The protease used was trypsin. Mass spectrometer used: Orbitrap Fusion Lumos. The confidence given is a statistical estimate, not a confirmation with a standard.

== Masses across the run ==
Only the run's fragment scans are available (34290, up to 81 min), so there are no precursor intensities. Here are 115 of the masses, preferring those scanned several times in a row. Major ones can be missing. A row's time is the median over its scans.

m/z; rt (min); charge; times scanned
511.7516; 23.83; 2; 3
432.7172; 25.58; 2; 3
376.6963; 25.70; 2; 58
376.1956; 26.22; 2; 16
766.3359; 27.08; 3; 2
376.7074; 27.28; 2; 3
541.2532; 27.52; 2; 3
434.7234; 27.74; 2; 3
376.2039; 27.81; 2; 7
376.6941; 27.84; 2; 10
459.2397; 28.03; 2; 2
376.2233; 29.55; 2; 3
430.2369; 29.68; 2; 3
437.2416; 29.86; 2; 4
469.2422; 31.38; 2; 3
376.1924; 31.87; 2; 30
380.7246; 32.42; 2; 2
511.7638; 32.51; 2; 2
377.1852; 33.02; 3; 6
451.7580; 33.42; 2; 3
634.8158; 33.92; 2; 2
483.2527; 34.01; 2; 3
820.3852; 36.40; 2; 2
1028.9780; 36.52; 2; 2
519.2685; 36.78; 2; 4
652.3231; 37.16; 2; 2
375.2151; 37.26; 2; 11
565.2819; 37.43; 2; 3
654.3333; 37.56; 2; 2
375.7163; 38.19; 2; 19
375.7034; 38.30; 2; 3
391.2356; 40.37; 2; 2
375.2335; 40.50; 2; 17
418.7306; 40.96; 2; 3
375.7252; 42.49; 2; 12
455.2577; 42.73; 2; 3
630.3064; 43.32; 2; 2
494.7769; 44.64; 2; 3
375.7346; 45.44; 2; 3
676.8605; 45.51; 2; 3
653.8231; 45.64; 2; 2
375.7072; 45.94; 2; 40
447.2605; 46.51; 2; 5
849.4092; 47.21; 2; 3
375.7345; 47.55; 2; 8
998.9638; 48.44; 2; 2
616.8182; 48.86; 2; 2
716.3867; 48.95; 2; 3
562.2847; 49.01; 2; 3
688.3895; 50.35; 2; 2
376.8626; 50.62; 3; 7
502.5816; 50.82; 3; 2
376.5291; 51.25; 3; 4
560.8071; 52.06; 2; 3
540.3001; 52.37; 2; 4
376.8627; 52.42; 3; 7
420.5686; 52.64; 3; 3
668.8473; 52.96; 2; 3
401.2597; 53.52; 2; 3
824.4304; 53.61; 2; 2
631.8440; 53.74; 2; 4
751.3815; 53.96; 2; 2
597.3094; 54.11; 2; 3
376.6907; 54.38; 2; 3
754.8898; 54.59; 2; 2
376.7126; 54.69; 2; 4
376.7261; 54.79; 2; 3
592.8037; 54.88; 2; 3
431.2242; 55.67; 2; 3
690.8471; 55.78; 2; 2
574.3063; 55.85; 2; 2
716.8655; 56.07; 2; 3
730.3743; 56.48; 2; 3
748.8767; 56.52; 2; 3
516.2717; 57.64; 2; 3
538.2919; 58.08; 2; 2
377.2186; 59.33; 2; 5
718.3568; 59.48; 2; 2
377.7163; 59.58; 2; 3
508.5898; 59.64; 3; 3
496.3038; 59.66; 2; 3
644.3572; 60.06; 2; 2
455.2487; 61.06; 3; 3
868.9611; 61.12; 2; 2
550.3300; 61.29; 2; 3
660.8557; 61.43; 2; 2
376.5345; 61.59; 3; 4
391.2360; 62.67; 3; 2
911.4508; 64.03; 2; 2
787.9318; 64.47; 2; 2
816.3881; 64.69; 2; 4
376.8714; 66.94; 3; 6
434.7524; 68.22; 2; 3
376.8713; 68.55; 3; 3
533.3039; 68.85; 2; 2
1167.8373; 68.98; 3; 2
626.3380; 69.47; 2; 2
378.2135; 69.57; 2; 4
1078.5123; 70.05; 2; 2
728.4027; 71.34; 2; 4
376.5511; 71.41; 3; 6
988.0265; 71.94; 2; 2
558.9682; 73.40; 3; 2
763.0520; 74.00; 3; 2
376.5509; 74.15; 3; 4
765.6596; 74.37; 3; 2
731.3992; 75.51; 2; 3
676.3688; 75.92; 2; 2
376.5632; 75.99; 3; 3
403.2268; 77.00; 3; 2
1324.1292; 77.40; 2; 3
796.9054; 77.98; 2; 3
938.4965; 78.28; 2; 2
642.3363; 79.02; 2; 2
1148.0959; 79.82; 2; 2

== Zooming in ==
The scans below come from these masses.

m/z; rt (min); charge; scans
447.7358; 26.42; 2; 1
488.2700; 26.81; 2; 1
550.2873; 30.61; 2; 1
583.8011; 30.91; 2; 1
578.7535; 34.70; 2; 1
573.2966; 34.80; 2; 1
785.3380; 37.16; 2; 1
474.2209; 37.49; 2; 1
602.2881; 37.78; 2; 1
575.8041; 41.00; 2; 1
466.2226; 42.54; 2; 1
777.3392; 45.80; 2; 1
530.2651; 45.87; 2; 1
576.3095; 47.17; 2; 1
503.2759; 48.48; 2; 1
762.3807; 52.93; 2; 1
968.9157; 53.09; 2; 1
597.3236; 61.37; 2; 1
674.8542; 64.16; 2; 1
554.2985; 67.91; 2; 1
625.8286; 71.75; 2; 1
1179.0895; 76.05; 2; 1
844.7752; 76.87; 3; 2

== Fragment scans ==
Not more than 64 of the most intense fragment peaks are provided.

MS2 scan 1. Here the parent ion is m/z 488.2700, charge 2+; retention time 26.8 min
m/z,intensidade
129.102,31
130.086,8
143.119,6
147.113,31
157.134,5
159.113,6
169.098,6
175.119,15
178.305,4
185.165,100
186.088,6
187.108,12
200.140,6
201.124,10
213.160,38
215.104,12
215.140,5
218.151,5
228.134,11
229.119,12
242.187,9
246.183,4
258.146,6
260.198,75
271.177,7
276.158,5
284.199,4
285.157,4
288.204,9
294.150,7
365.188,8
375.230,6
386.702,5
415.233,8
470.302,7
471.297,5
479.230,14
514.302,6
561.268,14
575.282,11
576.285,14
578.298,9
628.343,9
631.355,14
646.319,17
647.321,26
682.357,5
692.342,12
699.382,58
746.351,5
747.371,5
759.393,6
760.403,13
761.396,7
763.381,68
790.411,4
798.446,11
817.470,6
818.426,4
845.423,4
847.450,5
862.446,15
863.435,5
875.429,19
Peak annotations: 129.102 [y1-H2O] | 130.086 [y1-NH3] | 147.113 [y1] | 185.165 [a2] | 213.160 [b2] | 284.199 [b3] | 285.157 [int. VAN] | 294.150 [y2] | 365.188 [y3] | 415.233 [y4-CH4SO] | 479.230 [y4] | 514.302 [y5-CH4SO] | 561.268 [y5-NH3] | 578.298 [y5] | 628.343 [y6-CH4SO] | 692.342 [y6] | 699.382 [y7-CH4SO] | 746.351 [y7-NH3] | 763.381 [y7] | 798.446 [y8-CH4SO] | 845.423 [y8-NH3] | 862.446 [y8]
What it could be:
1) IVANVNAM(+15.99)K (99%)

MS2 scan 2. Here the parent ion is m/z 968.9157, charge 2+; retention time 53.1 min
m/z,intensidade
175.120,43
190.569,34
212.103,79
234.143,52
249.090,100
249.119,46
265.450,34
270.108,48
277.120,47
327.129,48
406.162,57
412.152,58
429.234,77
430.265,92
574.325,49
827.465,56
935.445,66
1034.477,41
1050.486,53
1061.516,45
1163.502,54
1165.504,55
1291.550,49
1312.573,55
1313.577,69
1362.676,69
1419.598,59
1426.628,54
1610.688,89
Peak annotations: 175.120 [y1] | 212.103 [b3] | 270.108 [int. PGD] | 327.129 [b4] | 935.445 [y7] | 1050.486 [y8] | 1165.504 [y9] | 1312.573 [y10] | 1313.577 [y10 iso1] | 1426.628 [y11] | 1610.688 [y13]
What it could be:
1) GPGDPSNFDDYEEEPLR (99%)

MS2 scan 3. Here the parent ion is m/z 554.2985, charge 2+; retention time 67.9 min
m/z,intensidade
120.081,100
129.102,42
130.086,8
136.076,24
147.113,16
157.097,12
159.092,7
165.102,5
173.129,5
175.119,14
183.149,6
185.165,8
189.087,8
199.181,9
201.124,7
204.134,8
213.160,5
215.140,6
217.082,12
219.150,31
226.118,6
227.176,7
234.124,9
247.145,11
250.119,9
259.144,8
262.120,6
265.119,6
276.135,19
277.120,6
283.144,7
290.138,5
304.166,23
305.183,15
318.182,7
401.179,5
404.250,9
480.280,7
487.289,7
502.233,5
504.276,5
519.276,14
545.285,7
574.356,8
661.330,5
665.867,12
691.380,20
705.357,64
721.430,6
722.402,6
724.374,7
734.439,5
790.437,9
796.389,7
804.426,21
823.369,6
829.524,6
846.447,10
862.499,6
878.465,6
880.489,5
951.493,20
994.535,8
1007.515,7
Peak annotations: 120.081 [immonium F] | 129.102 [a2] | 130.086 [y1-NH3] | 147.113 [y1] | 157.097 [b2] | 159.092 [immonium W] | 173.129 [int. VT-CO] | 201.124 [int. VT] | 204.134 [y2] | 219.150 [int. VF-CO] | 247.145 [int. VF] | 304.166 [b3] | 305.183 [y3] | 404.250 [y4] | 502.233 [int. WDVT] | 519.276 [y5] | 545.285 [prec-H2O++] | 705.357 [y6] | 804.426 [y7] | 951.493 [y8]
What it could be:
1) GVFVWDVTGK (99%)

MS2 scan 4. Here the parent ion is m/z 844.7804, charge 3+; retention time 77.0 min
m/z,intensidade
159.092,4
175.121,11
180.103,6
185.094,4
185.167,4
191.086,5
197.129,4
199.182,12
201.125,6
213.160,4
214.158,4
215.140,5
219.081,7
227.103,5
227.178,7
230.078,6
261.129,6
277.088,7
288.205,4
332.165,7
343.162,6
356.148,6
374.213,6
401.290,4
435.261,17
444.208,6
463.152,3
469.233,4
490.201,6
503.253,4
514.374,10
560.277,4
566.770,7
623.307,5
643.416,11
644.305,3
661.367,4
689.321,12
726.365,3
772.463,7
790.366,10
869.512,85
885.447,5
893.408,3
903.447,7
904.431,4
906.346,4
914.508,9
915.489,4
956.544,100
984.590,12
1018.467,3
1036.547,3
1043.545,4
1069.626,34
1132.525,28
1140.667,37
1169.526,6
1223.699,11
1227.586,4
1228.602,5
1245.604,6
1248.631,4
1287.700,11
Peak annotations: none made
What it could be: unassigned

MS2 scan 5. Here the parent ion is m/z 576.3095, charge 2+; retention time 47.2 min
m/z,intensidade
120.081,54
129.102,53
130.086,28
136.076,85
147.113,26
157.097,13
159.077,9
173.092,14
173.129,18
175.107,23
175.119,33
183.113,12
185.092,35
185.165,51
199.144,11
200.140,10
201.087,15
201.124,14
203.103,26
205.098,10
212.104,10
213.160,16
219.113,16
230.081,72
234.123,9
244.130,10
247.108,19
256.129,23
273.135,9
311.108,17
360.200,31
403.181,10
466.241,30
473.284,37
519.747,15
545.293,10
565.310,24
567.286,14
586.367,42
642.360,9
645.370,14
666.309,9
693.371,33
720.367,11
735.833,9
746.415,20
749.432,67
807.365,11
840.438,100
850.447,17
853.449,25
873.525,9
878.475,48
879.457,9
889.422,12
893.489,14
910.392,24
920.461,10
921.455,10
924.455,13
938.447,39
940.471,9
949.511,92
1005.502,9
Peak annotations: 136.076 [immonium Y] | 175.107 [a2] | 175.119 [y1] | 185.092 [b2-H2O] | 203.103 [b2] | 256.129 [b3-H2O] | 360.200 [y3] | 403.181 [b4] | 473.284 [y4] | 586.367 [y5] | 749.432 [y6] | 878.475 [y7] | 949.511 [y8]
What it could be:
1) TTAEYLLANR (99%)

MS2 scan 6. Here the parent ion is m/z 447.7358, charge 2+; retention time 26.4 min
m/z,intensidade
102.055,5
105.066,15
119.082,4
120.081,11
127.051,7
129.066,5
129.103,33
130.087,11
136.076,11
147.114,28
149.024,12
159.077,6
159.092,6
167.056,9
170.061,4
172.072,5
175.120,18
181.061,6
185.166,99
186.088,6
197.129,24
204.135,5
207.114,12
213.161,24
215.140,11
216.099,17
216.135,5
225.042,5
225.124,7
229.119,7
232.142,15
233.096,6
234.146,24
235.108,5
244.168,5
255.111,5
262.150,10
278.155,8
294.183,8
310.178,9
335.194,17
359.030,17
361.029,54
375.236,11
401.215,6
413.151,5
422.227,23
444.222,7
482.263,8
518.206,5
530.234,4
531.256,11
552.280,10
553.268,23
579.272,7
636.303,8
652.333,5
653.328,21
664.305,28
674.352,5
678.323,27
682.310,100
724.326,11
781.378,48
Peak annotations: 102.055 [immonium E] | 129.103 [y1-H2O] | 130.087 [y1-NH3] | 147.114 [y1] | 185.166 [a2] | 213.161 [b2] | 216.135 [y2-H2O] | 229.119 [int. VE] | 234.146 [y2] | 335.194 [y3] | 422.227 [y4] | 553.268 [y5] | 664.305 [y6-H2O] | 682.310 [y6] | 781.378 [y7]
What it could be:
1) IVEMSTSK (99%)

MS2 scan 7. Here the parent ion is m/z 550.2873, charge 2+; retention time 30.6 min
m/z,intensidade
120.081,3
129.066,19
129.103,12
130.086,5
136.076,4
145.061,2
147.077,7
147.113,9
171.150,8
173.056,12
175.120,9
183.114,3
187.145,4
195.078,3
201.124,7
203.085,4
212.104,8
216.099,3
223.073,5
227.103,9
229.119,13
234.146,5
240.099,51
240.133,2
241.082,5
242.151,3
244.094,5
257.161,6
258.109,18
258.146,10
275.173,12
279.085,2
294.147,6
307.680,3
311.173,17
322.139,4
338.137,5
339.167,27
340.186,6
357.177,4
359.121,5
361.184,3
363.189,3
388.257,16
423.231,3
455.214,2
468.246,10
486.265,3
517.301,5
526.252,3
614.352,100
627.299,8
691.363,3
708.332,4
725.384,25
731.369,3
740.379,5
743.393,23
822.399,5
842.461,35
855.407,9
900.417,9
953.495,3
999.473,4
Peak annotations: 129.103 [y1-H2O] | 130.086 [y1-NH3] | 147.113 [y1] | 201.124 [int. VE-CO] | 227.103 [int. EP] | 229.119 [int. VE] | 240.099 [b2-H2O] | 241.082 [b2-NH3] | 242.151 [int. IQ] | 257.161 [y2-H2O] | 258.109 [b2] | 258.146 [y2-NH3] | 275.173 [y2] | 307.680 [y5++] | 339.167 [b3-H2O] | 340.186 [int. PEI] | 357.177 [b3] | 388.257 [y3] | 455.214 [int. VEPE] | 468.246 [int. PEIQ] | 517.301 [y4] | 614.352 [y5] | 725.384 [y6-H2O] | 743.393 [y6] | 842.461 [y7] | 953.495 [y8-NH3]
What it could be:
1) EQVEPEIQK (99%)

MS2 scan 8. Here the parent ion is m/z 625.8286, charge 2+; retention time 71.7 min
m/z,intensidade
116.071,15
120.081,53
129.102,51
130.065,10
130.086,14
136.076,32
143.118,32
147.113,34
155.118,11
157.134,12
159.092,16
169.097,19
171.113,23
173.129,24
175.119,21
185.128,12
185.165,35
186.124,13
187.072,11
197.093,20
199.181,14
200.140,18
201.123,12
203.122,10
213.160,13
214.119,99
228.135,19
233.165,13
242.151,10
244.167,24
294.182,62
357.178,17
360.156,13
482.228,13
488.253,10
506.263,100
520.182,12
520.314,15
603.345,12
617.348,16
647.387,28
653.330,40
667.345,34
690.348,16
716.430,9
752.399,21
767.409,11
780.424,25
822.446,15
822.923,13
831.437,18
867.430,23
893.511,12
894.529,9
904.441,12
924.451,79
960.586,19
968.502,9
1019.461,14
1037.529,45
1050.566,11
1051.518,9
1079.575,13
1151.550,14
Peak annotations: 120.081 [immonium F] | 129.102 [y1-H2O] | 130.086 [y1-NH3] | 143.118 [int. LG-CO] | 147.113 [y1] | 171.113 [int. LG] | 186.124 [a2] | 197.093 [b2-NH3] | 200.140 [int. NL-CO] | 214.119 [b2] | 228.135 [int. NL] | 294.182 [y2] | 360.156 [int. FPD] | 482.228 [b5-NH3] | 488.253 [y4-H2O] | 506.263 [y4] | 653.330 [y5] | 752.399 [y6] | 867.430 [y7] | 924.451 [y8] | 1037.529 [y9]
What it could be:
1) VNLGDVFPDFK (99%)

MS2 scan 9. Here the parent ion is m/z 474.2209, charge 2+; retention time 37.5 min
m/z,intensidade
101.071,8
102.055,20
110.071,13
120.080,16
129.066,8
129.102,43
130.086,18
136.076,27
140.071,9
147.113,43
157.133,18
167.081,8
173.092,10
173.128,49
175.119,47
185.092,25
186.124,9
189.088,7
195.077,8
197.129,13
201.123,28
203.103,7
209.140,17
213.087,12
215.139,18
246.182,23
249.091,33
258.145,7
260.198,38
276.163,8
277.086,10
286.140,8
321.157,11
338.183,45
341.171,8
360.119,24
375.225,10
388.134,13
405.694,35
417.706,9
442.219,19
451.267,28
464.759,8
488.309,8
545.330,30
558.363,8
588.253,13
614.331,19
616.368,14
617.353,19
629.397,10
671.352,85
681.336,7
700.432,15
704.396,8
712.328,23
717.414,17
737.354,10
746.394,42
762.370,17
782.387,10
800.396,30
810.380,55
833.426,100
Peak annotations: 102.055 [immonium E] | 136.076 [immonium Y] | 175.119 [y1] | 213.087 [b2-CH4SO] | 249.091 [a2] | 277.086 [b2] | 321.157 [y2-NH3] | 338.183 [y2] | 442.219 [prec-CH4SO++] | 451.267 [y3] | 614.331 [y4] | 671.352 [y5] | 782.387 [y6-H2O] | 800.396 [y6]
What it could be:
1) M(+15.99)EGYLYR (99%)

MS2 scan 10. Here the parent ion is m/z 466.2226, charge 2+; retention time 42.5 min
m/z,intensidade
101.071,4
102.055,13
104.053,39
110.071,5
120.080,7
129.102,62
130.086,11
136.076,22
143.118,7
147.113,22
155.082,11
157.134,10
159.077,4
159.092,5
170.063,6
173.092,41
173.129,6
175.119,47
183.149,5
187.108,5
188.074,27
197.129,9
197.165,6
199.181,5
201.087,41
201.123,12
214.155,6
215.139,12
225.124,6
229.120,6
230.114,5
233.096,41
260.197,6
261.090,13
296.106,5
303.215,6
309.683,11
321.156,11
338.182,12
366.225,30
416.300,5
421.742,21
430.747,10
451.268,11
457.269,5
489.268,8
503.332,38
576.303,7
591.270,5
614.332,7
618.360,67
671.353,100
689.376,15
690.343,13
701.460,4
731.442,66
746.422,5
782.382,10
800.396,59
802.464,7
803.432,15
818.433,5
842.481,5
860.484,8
Against scan 9, this peptide measures about 16.00 Da lighter. Recurring here: scan 9's y1, y2, y3, y4, y5 and y6. Moved by the same mass: that scan's b2 to 261.090.
Peak annotations: 102.055 [immonium E] | 104.053 [immonium M] | 136.076 [immonium Y] | 175.119 [y1] | 233.096 [a2] | 261.090 [b2] | 321.156 [y2-NH3] | 338.182 [y2] | 451.268 [y3] | 614.332 [y4] | 671.353 [y5] | 782.382 [y6-H2O] | 800.396 [y6]
What it could be:
1) MEGYLYR (99%)

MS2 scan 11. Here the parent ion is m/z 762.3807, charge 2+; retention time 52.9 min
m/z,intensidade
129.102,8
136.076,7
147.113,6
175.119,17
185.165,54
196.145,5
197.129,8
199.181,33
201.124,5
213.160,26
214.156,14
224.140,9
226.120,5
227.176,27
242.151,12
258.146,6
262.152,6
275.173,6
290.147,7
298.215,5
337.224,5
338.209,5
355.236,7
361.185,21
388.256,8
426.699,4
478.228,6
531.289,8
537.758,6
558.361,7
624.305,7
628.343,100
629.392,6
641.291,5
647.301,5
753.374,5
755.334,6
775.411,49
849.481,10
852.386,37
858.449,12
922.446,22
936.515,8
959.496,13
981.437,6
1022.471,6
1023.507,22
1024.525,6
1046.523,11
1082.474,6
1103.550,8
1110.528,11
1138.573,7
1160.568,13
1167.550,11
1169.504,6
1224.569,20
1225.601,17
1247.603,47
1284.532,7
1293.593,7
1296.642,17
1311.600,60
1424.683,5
Peak annotations: 175.119 [y1] | 185.165 [a2] | 201.124 [int. LS] | 213.160 [b2] | 242.151 [int. GIA] | 258.146 [int. LSG] | 290.147 [y2] | 361.185 [y3] | 531.289 [y5] | 628.343 [y6] | 647.301 [y13-H2O++] | 753.374 [prec-H2O++] | 775.411 [y7] | 858.449 [y8-CH4SO] | 922.446 [y8] | 959.496 [y9-CH4SO] | 1046.523 [y10-CH4SO] | 1103.550 [y11-CH4SO] | 1110.528 [y10] | 1160.568 [y12-CH4SO] | 1167.550 [y11] | 1224.569 [y12] | 1247.603 [y13-CH4SO] | 1293.593 [y13-H2O] | 1311.600 [y13] | 1424.683 [y14]
What it could be:
1) VLSGGSTM(+15.99)FPGIADR (99%)

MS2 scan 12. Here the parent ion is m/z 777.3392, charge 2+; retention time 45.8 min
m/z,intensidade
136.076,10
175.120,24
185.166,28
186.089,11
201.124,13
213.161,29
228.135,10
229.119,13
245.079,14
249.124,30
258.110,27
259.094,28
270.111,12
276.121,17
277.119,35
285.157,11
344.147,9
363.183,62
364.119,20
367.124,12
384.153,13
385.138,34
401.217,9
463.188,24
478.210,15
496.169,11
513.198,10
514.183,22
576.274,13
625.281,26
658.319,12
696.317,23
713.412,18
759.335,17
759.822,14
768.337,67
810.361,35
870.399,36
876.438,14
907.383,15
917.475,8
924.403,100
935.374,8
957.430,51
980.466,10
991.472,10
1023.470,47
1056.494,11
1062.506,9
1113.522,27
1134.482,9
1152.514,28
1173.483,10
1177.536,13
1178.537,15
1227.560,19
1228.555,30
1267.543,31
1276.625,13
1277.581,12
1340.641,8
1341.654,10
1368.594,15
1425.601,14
Peak annotations: 175.120 [y1] | 363.183 [y3] | 478.210 [y4] | 513.198 [b5-H2O] | 514.183 [b5-NH3] | 625.281 [y5] | 696.317 [y6] | 768.337 [prec-H2O++] | 810.361 [y7] | 907.383 [y8-NH3] | 924.403 [y8] | 1023.470 [y9] | 1173.483 [b11-H2O] | 1425.601 [y13]
What it could be:
1) QATDDVNNAFDGMR (99%)

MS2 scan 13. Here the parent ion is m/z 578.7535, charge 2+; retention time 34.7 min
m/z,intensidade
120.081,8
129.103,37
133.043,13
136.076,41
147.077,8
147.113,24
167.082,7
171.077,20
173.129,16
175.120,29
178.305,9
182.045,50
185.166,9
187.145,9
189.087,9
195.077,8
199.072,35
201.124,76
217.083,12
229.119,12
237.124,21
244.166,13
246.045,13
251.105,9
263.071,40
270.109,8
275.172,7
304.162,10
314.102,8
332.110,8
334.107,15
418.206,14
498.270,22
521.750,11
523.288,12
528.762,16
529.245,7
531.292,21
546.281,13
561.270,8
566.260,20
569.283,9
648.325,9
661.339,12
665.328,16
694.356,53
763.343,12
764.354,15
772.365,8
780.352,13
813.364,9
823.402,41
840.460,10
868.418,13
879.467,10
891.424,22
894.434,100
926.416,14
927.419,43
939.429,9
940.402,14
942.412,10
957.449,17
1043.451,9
Peak annotations: 136.076 [immonium Y] | 175.120 [y1] | 199.072 [b2-CH4SO] | 263.071 [b2] | 270.109 [b3-CH4SO] | 304.162 [y2] | 334.107 [b3] | 418.206 [y3] | 531.292 [y4] | 694.356 [y5] | 823.402 [y6] | 894.434 [y7]
What it could be:
1) DM(+15.99)AEYLNER (99%)

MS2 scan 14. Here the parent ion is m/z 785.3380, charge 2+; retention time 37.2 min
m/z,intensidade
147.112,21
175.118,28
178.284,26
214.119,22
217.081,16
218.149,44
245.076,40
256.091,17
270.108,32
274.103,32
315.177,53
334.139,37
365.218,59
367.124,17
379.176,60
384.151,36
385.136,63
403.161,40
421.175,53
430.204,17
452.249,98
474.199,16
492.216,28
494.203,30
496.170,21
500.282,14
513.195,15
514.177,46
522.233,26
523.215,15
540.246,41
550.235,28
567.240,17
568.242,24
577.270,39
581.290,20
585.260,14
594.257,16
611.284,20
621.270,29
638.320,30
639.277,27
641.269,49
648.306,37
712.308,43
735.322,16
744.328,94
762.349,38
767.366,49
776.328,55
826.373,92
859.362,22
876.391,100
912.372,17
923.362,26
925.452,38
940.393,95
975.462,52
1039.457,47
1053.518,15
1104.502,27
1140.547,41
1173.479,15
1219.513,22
Relative to scan 12, this peptide measures about 16.00 Da heavier. The peaks in common include scan 12's y1. Shifted by that mass: scan 12's y3 to 379.176, y4 to 494.203, y5 to 641.269, y6 to 712.308, y8 to 940.393.
Peak annotations: 175.118 [y1] | 315.177 [y3-CH4SO] | 334.139 [int. AFD] | 379.176 [y3] | 430.204 [y4-CH4SO] | 494.203 [y4] | 513.195 [b5-H2O] | 514.177 [b5-NH3] | 577.270 [y5-CH4SO] | 641.269 [y5] | 648.306 [y6-CH4SO] | 712.308 [y6] | 762.349 [y7-CH4SO] | 776.328 [prec-H2O++] | 876.391 [y8-CH4SO] | 912.372 [b9-NH3] | 923.362 [y8-NH3] | 940.393 [y8] | 975.462 [y9-CH4SO] | 1039.457 [y9] | 1173.479 [b11-H2O]
What it could be:
1) QATDDVNNAFDGM(+15.99)R (99%)

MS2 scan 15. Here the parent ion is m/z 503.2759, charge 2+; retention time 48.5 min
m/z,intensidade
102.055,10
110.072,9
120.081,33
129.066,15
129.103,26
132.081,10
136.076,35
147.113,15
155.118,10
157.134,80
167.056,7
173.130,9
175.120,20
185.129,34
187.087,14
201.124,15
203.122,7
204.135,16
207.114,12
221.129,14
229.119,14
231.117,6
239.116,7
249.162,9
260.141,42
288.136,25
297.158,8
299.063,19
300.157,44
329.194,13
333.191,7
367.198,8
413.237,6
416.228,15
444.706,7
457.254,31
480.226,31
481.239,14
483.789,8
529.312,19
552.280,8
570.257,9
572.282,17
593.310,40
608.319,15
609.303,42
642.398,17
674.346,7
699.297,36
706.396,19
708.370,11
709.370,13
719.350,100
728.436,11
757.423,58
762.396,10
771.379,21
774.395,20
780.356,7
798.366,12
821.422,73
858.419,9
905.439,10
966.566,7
Peak annotations: 157.134 [a2] | 175.120 [y1] | 185.129 [b2] | 297.158 [y5++] | 300.157 [b3] | 333.191 [y3] | 413.237 [b4] | 416.228 [y4-CH4SO] | 480.226 [y4] | 529.312 [y5-CH4SO] | 593.310 [y5] | 642.398 [y6-CH4SO] | 706.396 [y6] | 757.423 [y7-CH4SO] | 821.422 [y7]
What it could be:
1) ALDLIM(+15.99)TGR (99%)

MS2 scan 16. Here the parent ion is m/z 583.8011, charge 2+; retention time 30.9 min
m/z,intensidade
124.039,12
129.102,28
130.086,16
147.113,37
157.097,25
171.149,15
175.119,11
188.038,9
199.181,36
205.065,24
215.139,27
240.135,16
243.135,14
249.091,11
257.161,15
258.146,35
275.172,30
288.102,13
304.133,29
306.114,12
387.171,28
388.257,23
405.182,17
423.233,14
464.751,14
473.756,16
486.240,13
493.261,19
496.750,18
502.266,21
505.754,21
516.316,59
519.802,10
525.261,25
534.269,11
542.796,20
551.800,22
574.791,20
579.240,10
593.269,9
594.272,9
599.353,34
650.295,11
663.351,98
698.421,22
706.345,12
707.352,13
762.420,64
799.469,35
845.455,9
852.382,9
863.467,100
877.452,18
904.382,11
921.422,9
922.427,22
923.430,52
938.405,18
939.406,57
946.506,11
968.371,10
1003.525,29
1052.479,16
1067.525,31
Peak annotations: 129.102 [a2] | 130.086 [y1-NH3] | 147.113 [y1] | 157.097 [b2] | 205.065 [int. GM(+15.99)] | 240.135 [b3-CH4SO] | 249.091 [int. M(+15.99)T] | 257.161 [y2-H2O] | 258.146 [y2-NH3] | 275.172 [y2] | 288.102 [int. GM(+15.99)T-H2O] | 304.133 [b3] | 306.114 [int. GM(+15.99)T] | 387.171 [b4-H2O] | 388.257 [y3] | 405.182 [b4] | 423.233 [y8-H2O++] | 473.756 [y9-CH4SO++] | 486.240 [b5-H2O] | 496.750 [y9-H2O++] | 502.266 [y10-CH4SO++] | 505.754 [y9++] | 516.316 [y5] | 525.261 [y10-H2O++] | 534.269 [y10++] | 551.800 [prec-CH4SO++] | 574.791 [prec-H2O++] | 599.353 [y6-CH4SO] | 663.351 [y6] | 698.421 [y7-CH4SO] | 762.420 [y7] | 799.469 [y8-CH4SO] | 845.455 [y8-H2O] | 863.467 [y8] | 946.506 [y9-CH4SO] | 1003.525 [y10-CH4SO] | 1067.525 [y10]
What it could be:
1) VGM(+15.99)TVM(+15.99)GAIQK (99%)

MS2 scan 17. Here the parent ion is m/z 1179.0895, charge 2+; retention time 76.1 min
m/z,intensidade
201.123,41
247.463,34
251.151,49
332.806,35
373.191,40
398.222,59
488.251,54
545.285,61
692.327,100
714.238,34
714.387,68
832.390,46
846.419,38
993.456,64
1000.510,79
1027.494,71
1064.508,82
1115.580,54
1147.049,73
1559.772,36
Peak annotations: 251.151 [b2] | 373.191 [int. PGFA] | 398.222 [b3] | 545.285 [b4] | 692.327 [b5] | 993.456 [b8] | 1000.510 [b9-CH4SO] | 1064.508 [b9]
What it could be:
1) LHFFM(+15.99)PGFAPLTSRGSQQYR selected as M+1 (60%)
2) LHFFM(+15.99)PGFAPLTSRGSQ(+0.98)QYR (5%)
3) LHFFM(+15.99)PGFAPLTSRGSQQ(+0.98)YR (5%)
Either deamidation, or the instrument picked a heavier isotope.

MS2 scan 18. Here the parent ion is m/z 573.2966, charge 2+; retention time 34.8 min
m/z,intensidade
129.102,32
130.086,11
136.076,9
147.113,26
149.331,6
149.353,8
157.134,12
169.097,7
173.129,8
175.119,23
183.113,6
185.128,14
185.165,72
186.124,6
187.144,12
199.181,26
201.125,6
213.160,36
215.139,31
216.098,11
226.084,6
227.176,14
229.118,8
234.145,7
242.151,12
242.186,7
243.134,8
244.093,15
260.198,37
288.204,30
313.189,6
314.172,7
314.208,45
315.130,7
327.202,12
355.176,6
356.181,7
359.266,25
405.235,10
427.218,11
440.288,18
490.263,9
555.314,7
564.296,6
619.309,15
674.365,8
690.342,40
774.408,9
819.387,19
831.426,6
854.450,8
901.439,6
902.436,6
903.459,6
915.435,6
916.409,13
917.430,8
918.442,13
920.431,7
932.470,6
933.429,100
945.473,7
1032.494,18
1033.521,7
Peak annotations: 175.119 [y1] | 185.165 [a2] | 213.160 [b2] | 288.204 [y2] | 315.130 [int. NEA] | 327.202 [b3] | 490.263 [y4] | 619.309 [y5] | 690.342 [y6] | 819.387 [y7] | 916.409 [y8-NH3] | 933.429 [y8] | 1032.494 [y9]
What it could be:
1) IVNEAESDLR (99%)

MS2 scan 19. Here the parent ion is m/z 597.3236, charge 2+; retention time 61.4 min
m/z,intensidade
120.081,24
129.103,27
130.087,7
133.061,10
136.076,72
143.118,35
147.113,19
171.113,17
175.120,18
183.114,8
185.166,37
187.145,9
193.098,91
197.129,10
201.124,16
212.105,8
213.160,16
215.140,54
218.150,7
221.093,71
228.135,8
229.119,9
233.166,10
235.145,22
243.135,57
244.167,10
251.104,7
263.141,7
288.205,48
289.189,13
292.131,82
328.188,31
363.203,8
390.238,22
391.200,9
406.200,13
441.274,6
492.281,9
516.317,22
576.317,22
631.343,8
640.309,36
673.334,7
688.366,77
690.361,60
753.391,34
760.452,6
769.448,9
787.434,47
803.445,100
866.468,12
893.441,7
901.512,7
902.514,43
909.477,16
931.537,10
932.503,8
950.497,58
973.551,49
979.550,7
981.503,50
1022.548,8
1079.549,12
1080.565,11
Peak annotations: 136.076 [immonium Y] | 175.120 [y1] | 215.140 [a2] | 243.135 [b2] | 288.205 [y2] | 406.200 [b3] | 516.317 [y4] | 631.343 [y5] | 688.366 [y6] | 787.434 [y7] | 950.497 [y8] | 1079.549 [y9]
What it could be:
1) LEYVGDLDLR selected as M+1 (99%)

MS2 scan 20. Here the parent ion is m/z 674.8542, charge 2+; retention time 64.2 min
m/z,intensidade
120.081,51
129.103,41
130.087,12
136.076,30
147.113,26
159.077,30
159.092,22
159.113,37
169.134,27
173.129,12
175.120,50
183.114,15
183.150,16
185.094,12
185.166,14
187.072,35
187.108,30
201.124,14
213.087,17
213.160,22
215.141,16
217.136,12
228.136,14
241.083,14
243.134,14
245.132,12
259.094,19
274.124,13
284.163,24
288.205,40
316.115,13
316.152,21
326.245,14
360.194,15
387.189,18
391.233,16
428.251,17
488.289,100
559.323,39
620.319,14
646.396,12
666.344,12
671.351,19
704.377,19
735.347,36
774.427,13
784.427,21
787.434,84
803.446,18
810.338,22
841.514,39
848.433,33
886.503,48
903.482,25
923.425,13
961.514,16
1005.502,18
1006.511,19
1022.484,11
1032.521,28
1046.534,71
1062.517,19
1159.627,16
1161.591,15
Peak annotations: 159.113 [a2] | 175.120 [y1] | 187.108 [b2] | 316.152 [b3] | 387.189 [b4] | 620.319 [y5] | 671.351 [y6-CH4SO] | 735.347 [y6] | 848.433 [y7] | 961.514 [y8] | 1161.591 [y10]
What it could be:
1) SVEALLDQVM(+15.99)AR selected as M+1 (99%)

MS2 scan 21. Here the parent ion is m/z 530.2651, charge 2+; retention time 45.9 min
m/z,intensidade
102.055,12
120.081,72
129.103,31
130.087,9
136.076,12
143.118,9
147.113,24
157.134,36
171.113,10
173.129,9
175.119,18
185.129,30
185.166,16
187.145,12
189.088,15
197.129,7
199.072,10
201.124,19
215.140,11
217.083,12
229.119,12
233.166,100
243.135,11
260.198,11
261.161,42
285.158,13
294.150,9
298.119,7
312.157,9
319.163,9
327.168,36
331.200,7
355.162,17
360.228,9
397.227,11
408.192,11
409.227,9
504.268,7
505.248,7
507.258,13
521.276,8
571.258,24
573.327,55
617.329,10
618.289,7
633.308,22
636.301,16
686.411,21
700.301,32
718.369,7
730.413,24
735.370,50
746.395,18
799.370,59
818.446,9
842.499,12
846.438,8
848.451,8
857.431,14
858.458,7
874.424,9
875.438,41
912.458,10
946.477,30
Peak annotations: 102.055 [immonium E] | 120.081 [immonium F] | 129.103 [y1-H2O] | 130.087 [y1-NH3] | 136.076 [immonium Y] | 147.113 [y1] | 233.166 [a2] | 261.161 [b2] | 294.150 [y2] | 360.228 [b3] | 408.192 [y3] | 507.258 [y4-CH4SO] | 571.258 [y4] | 636.301 [y5-CH4SO] | 700.301 [y5] | 735.370 [y6-CH4SO] | 799.370 [y6] | 848.451 [y7-CH4SO] | 912.458 [y7]
What it could be:
1) FLVEYNM(+15.99)K (99%)

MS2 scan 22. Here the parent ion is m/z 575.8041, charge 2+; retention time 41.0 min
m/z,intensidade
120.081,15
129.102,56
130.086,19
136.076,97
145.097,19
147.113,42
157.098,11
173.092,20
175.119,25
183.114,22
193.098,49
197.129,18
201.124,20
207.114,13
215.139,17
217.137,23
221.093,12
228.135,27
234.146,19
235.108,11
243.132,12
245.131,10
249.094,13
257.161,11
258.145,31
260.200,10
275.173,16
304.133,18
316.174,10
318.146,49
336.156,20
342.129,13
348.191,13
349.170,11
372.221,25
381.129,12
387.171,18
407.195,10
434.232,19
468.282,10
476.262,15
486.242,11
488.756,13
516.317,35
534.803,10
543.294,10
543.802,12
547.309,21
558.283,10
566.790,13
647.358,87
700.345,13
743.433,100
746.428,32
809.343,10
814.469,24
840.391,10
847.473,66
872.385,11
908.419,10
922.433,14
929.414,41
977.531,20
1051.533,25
Relative to scan 16, this peptide measures about 15.99 Da lighter. Shared peaks include that scan's b2, b3, y1, y2 and y5. Moved by the same mass: that scan's y6 to 647.358, y7 to 746.428, y8 to 847.473, y10 to 1051.533.
Peak annotations: 129.102 [a2] | 130.086 [y1-NH3] | 147.113 [y1] | 157.098 [b2] | 257.161 [y2-H2O] | 258.145 [y2-NH3] | 275.173 [y2] | 304.133 [b3] | 387.171 [b4-H2O] | 486.242 [b5-H2O] | 488.756 [y9-H2O++] | 516.317 [y5] | 543.802 [prec-CH4SO++] | 647.358 [y6] | 746.428 [y7] | 847.473 [y8] | 1051.533 [y10]
What it could be:
1) VGM(+15.99)TVMGAIQK (99%)

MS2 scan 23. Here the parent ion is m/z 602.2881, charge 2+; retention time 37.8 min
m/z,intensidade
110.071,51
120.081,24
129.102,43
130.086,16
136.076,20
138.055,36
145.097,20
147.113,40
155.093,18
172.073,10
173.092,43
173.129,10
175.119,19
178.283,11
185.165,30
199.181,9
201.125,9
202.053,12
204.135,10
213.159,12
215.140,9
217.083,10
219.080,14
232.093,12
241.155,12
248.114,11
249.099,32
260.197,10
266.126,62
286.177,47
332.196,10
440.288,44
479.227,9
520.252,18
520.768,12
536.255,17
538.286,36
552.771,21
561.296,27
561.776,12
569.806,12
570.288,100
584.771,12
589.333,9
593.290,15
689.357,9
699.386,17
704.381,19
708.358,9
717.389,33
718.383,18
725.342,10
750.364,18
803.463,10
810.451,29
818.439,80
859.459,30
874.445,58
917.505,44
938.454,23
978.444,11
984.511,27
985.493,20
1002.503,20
Peak annotations: 110.071 [immonium H] | 129.102 [y1-H2O] | 130.086 [y1-NH3] | 147.113 [y1] | 248.114 [b2-H2O] | 249.099 [b2-NH3] | 266.126 [b2] | 332.196 [y3] | 479.227 [y4] | 536.255 [y5] | 570.288 [prec-CH4SO++] | 593.290 [prec-H2O++] | 725.342 [b7] | 874.445 [y9-CH4SO] | 938.454 [y9] | 1002.503 [y10-CH4SO]
What it could be:
1) HQATMVGM(+15.99)GQK (95%)

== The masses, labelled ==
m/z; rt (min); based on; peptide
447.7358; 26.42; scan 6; IVEMSTSK
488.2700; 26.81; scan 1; IVANVNAM(+15.99)K
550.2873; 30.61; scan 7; EQVEPEIQK
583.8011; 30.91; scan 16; VGM(+15.99)TVM(+15.99)GAIQK
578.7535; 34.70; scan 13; DM(+15.99)AEYLNER
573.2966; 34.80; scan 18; IVNEAESDLR
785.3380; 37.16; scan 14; QATDDVNNAFDGM(+15.99)R
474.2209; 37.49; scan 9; M(+15.99)EGYLYR
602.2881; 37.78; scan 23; HQATMVGM(+15.99)GQK
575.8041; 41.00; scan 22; VGM(+15.99)TVMGAIQK
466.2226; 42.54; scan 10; MEGYLYR
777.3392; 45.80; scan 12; QATDDVNNAFDGMR
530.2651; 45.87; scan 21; FLVEYNM(+15.99)K
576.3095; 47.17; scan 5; TTAEYLLANR
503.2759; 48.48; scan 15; ALDLIM(+15.99)TGR
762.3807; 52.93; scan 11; VLSGGSTM(+15.99)FPGIADR
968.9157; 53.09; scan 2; GPGDPSNFDDYEEEPLR
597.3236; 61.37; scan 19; LEYVGDLDLR selected as M+1
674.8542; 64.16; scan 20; SVEALLDQVM(+15.99)AR selected as M+1
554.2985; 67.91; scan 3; GVFVWDVTGK
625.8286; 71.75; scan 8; VNLGDVFPDFK
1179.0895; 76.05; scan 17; LHFFM(+15.99)PGFAPLTSRGSQQYR selected as M+1 (uncertain)
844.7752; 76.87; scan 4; unlabelled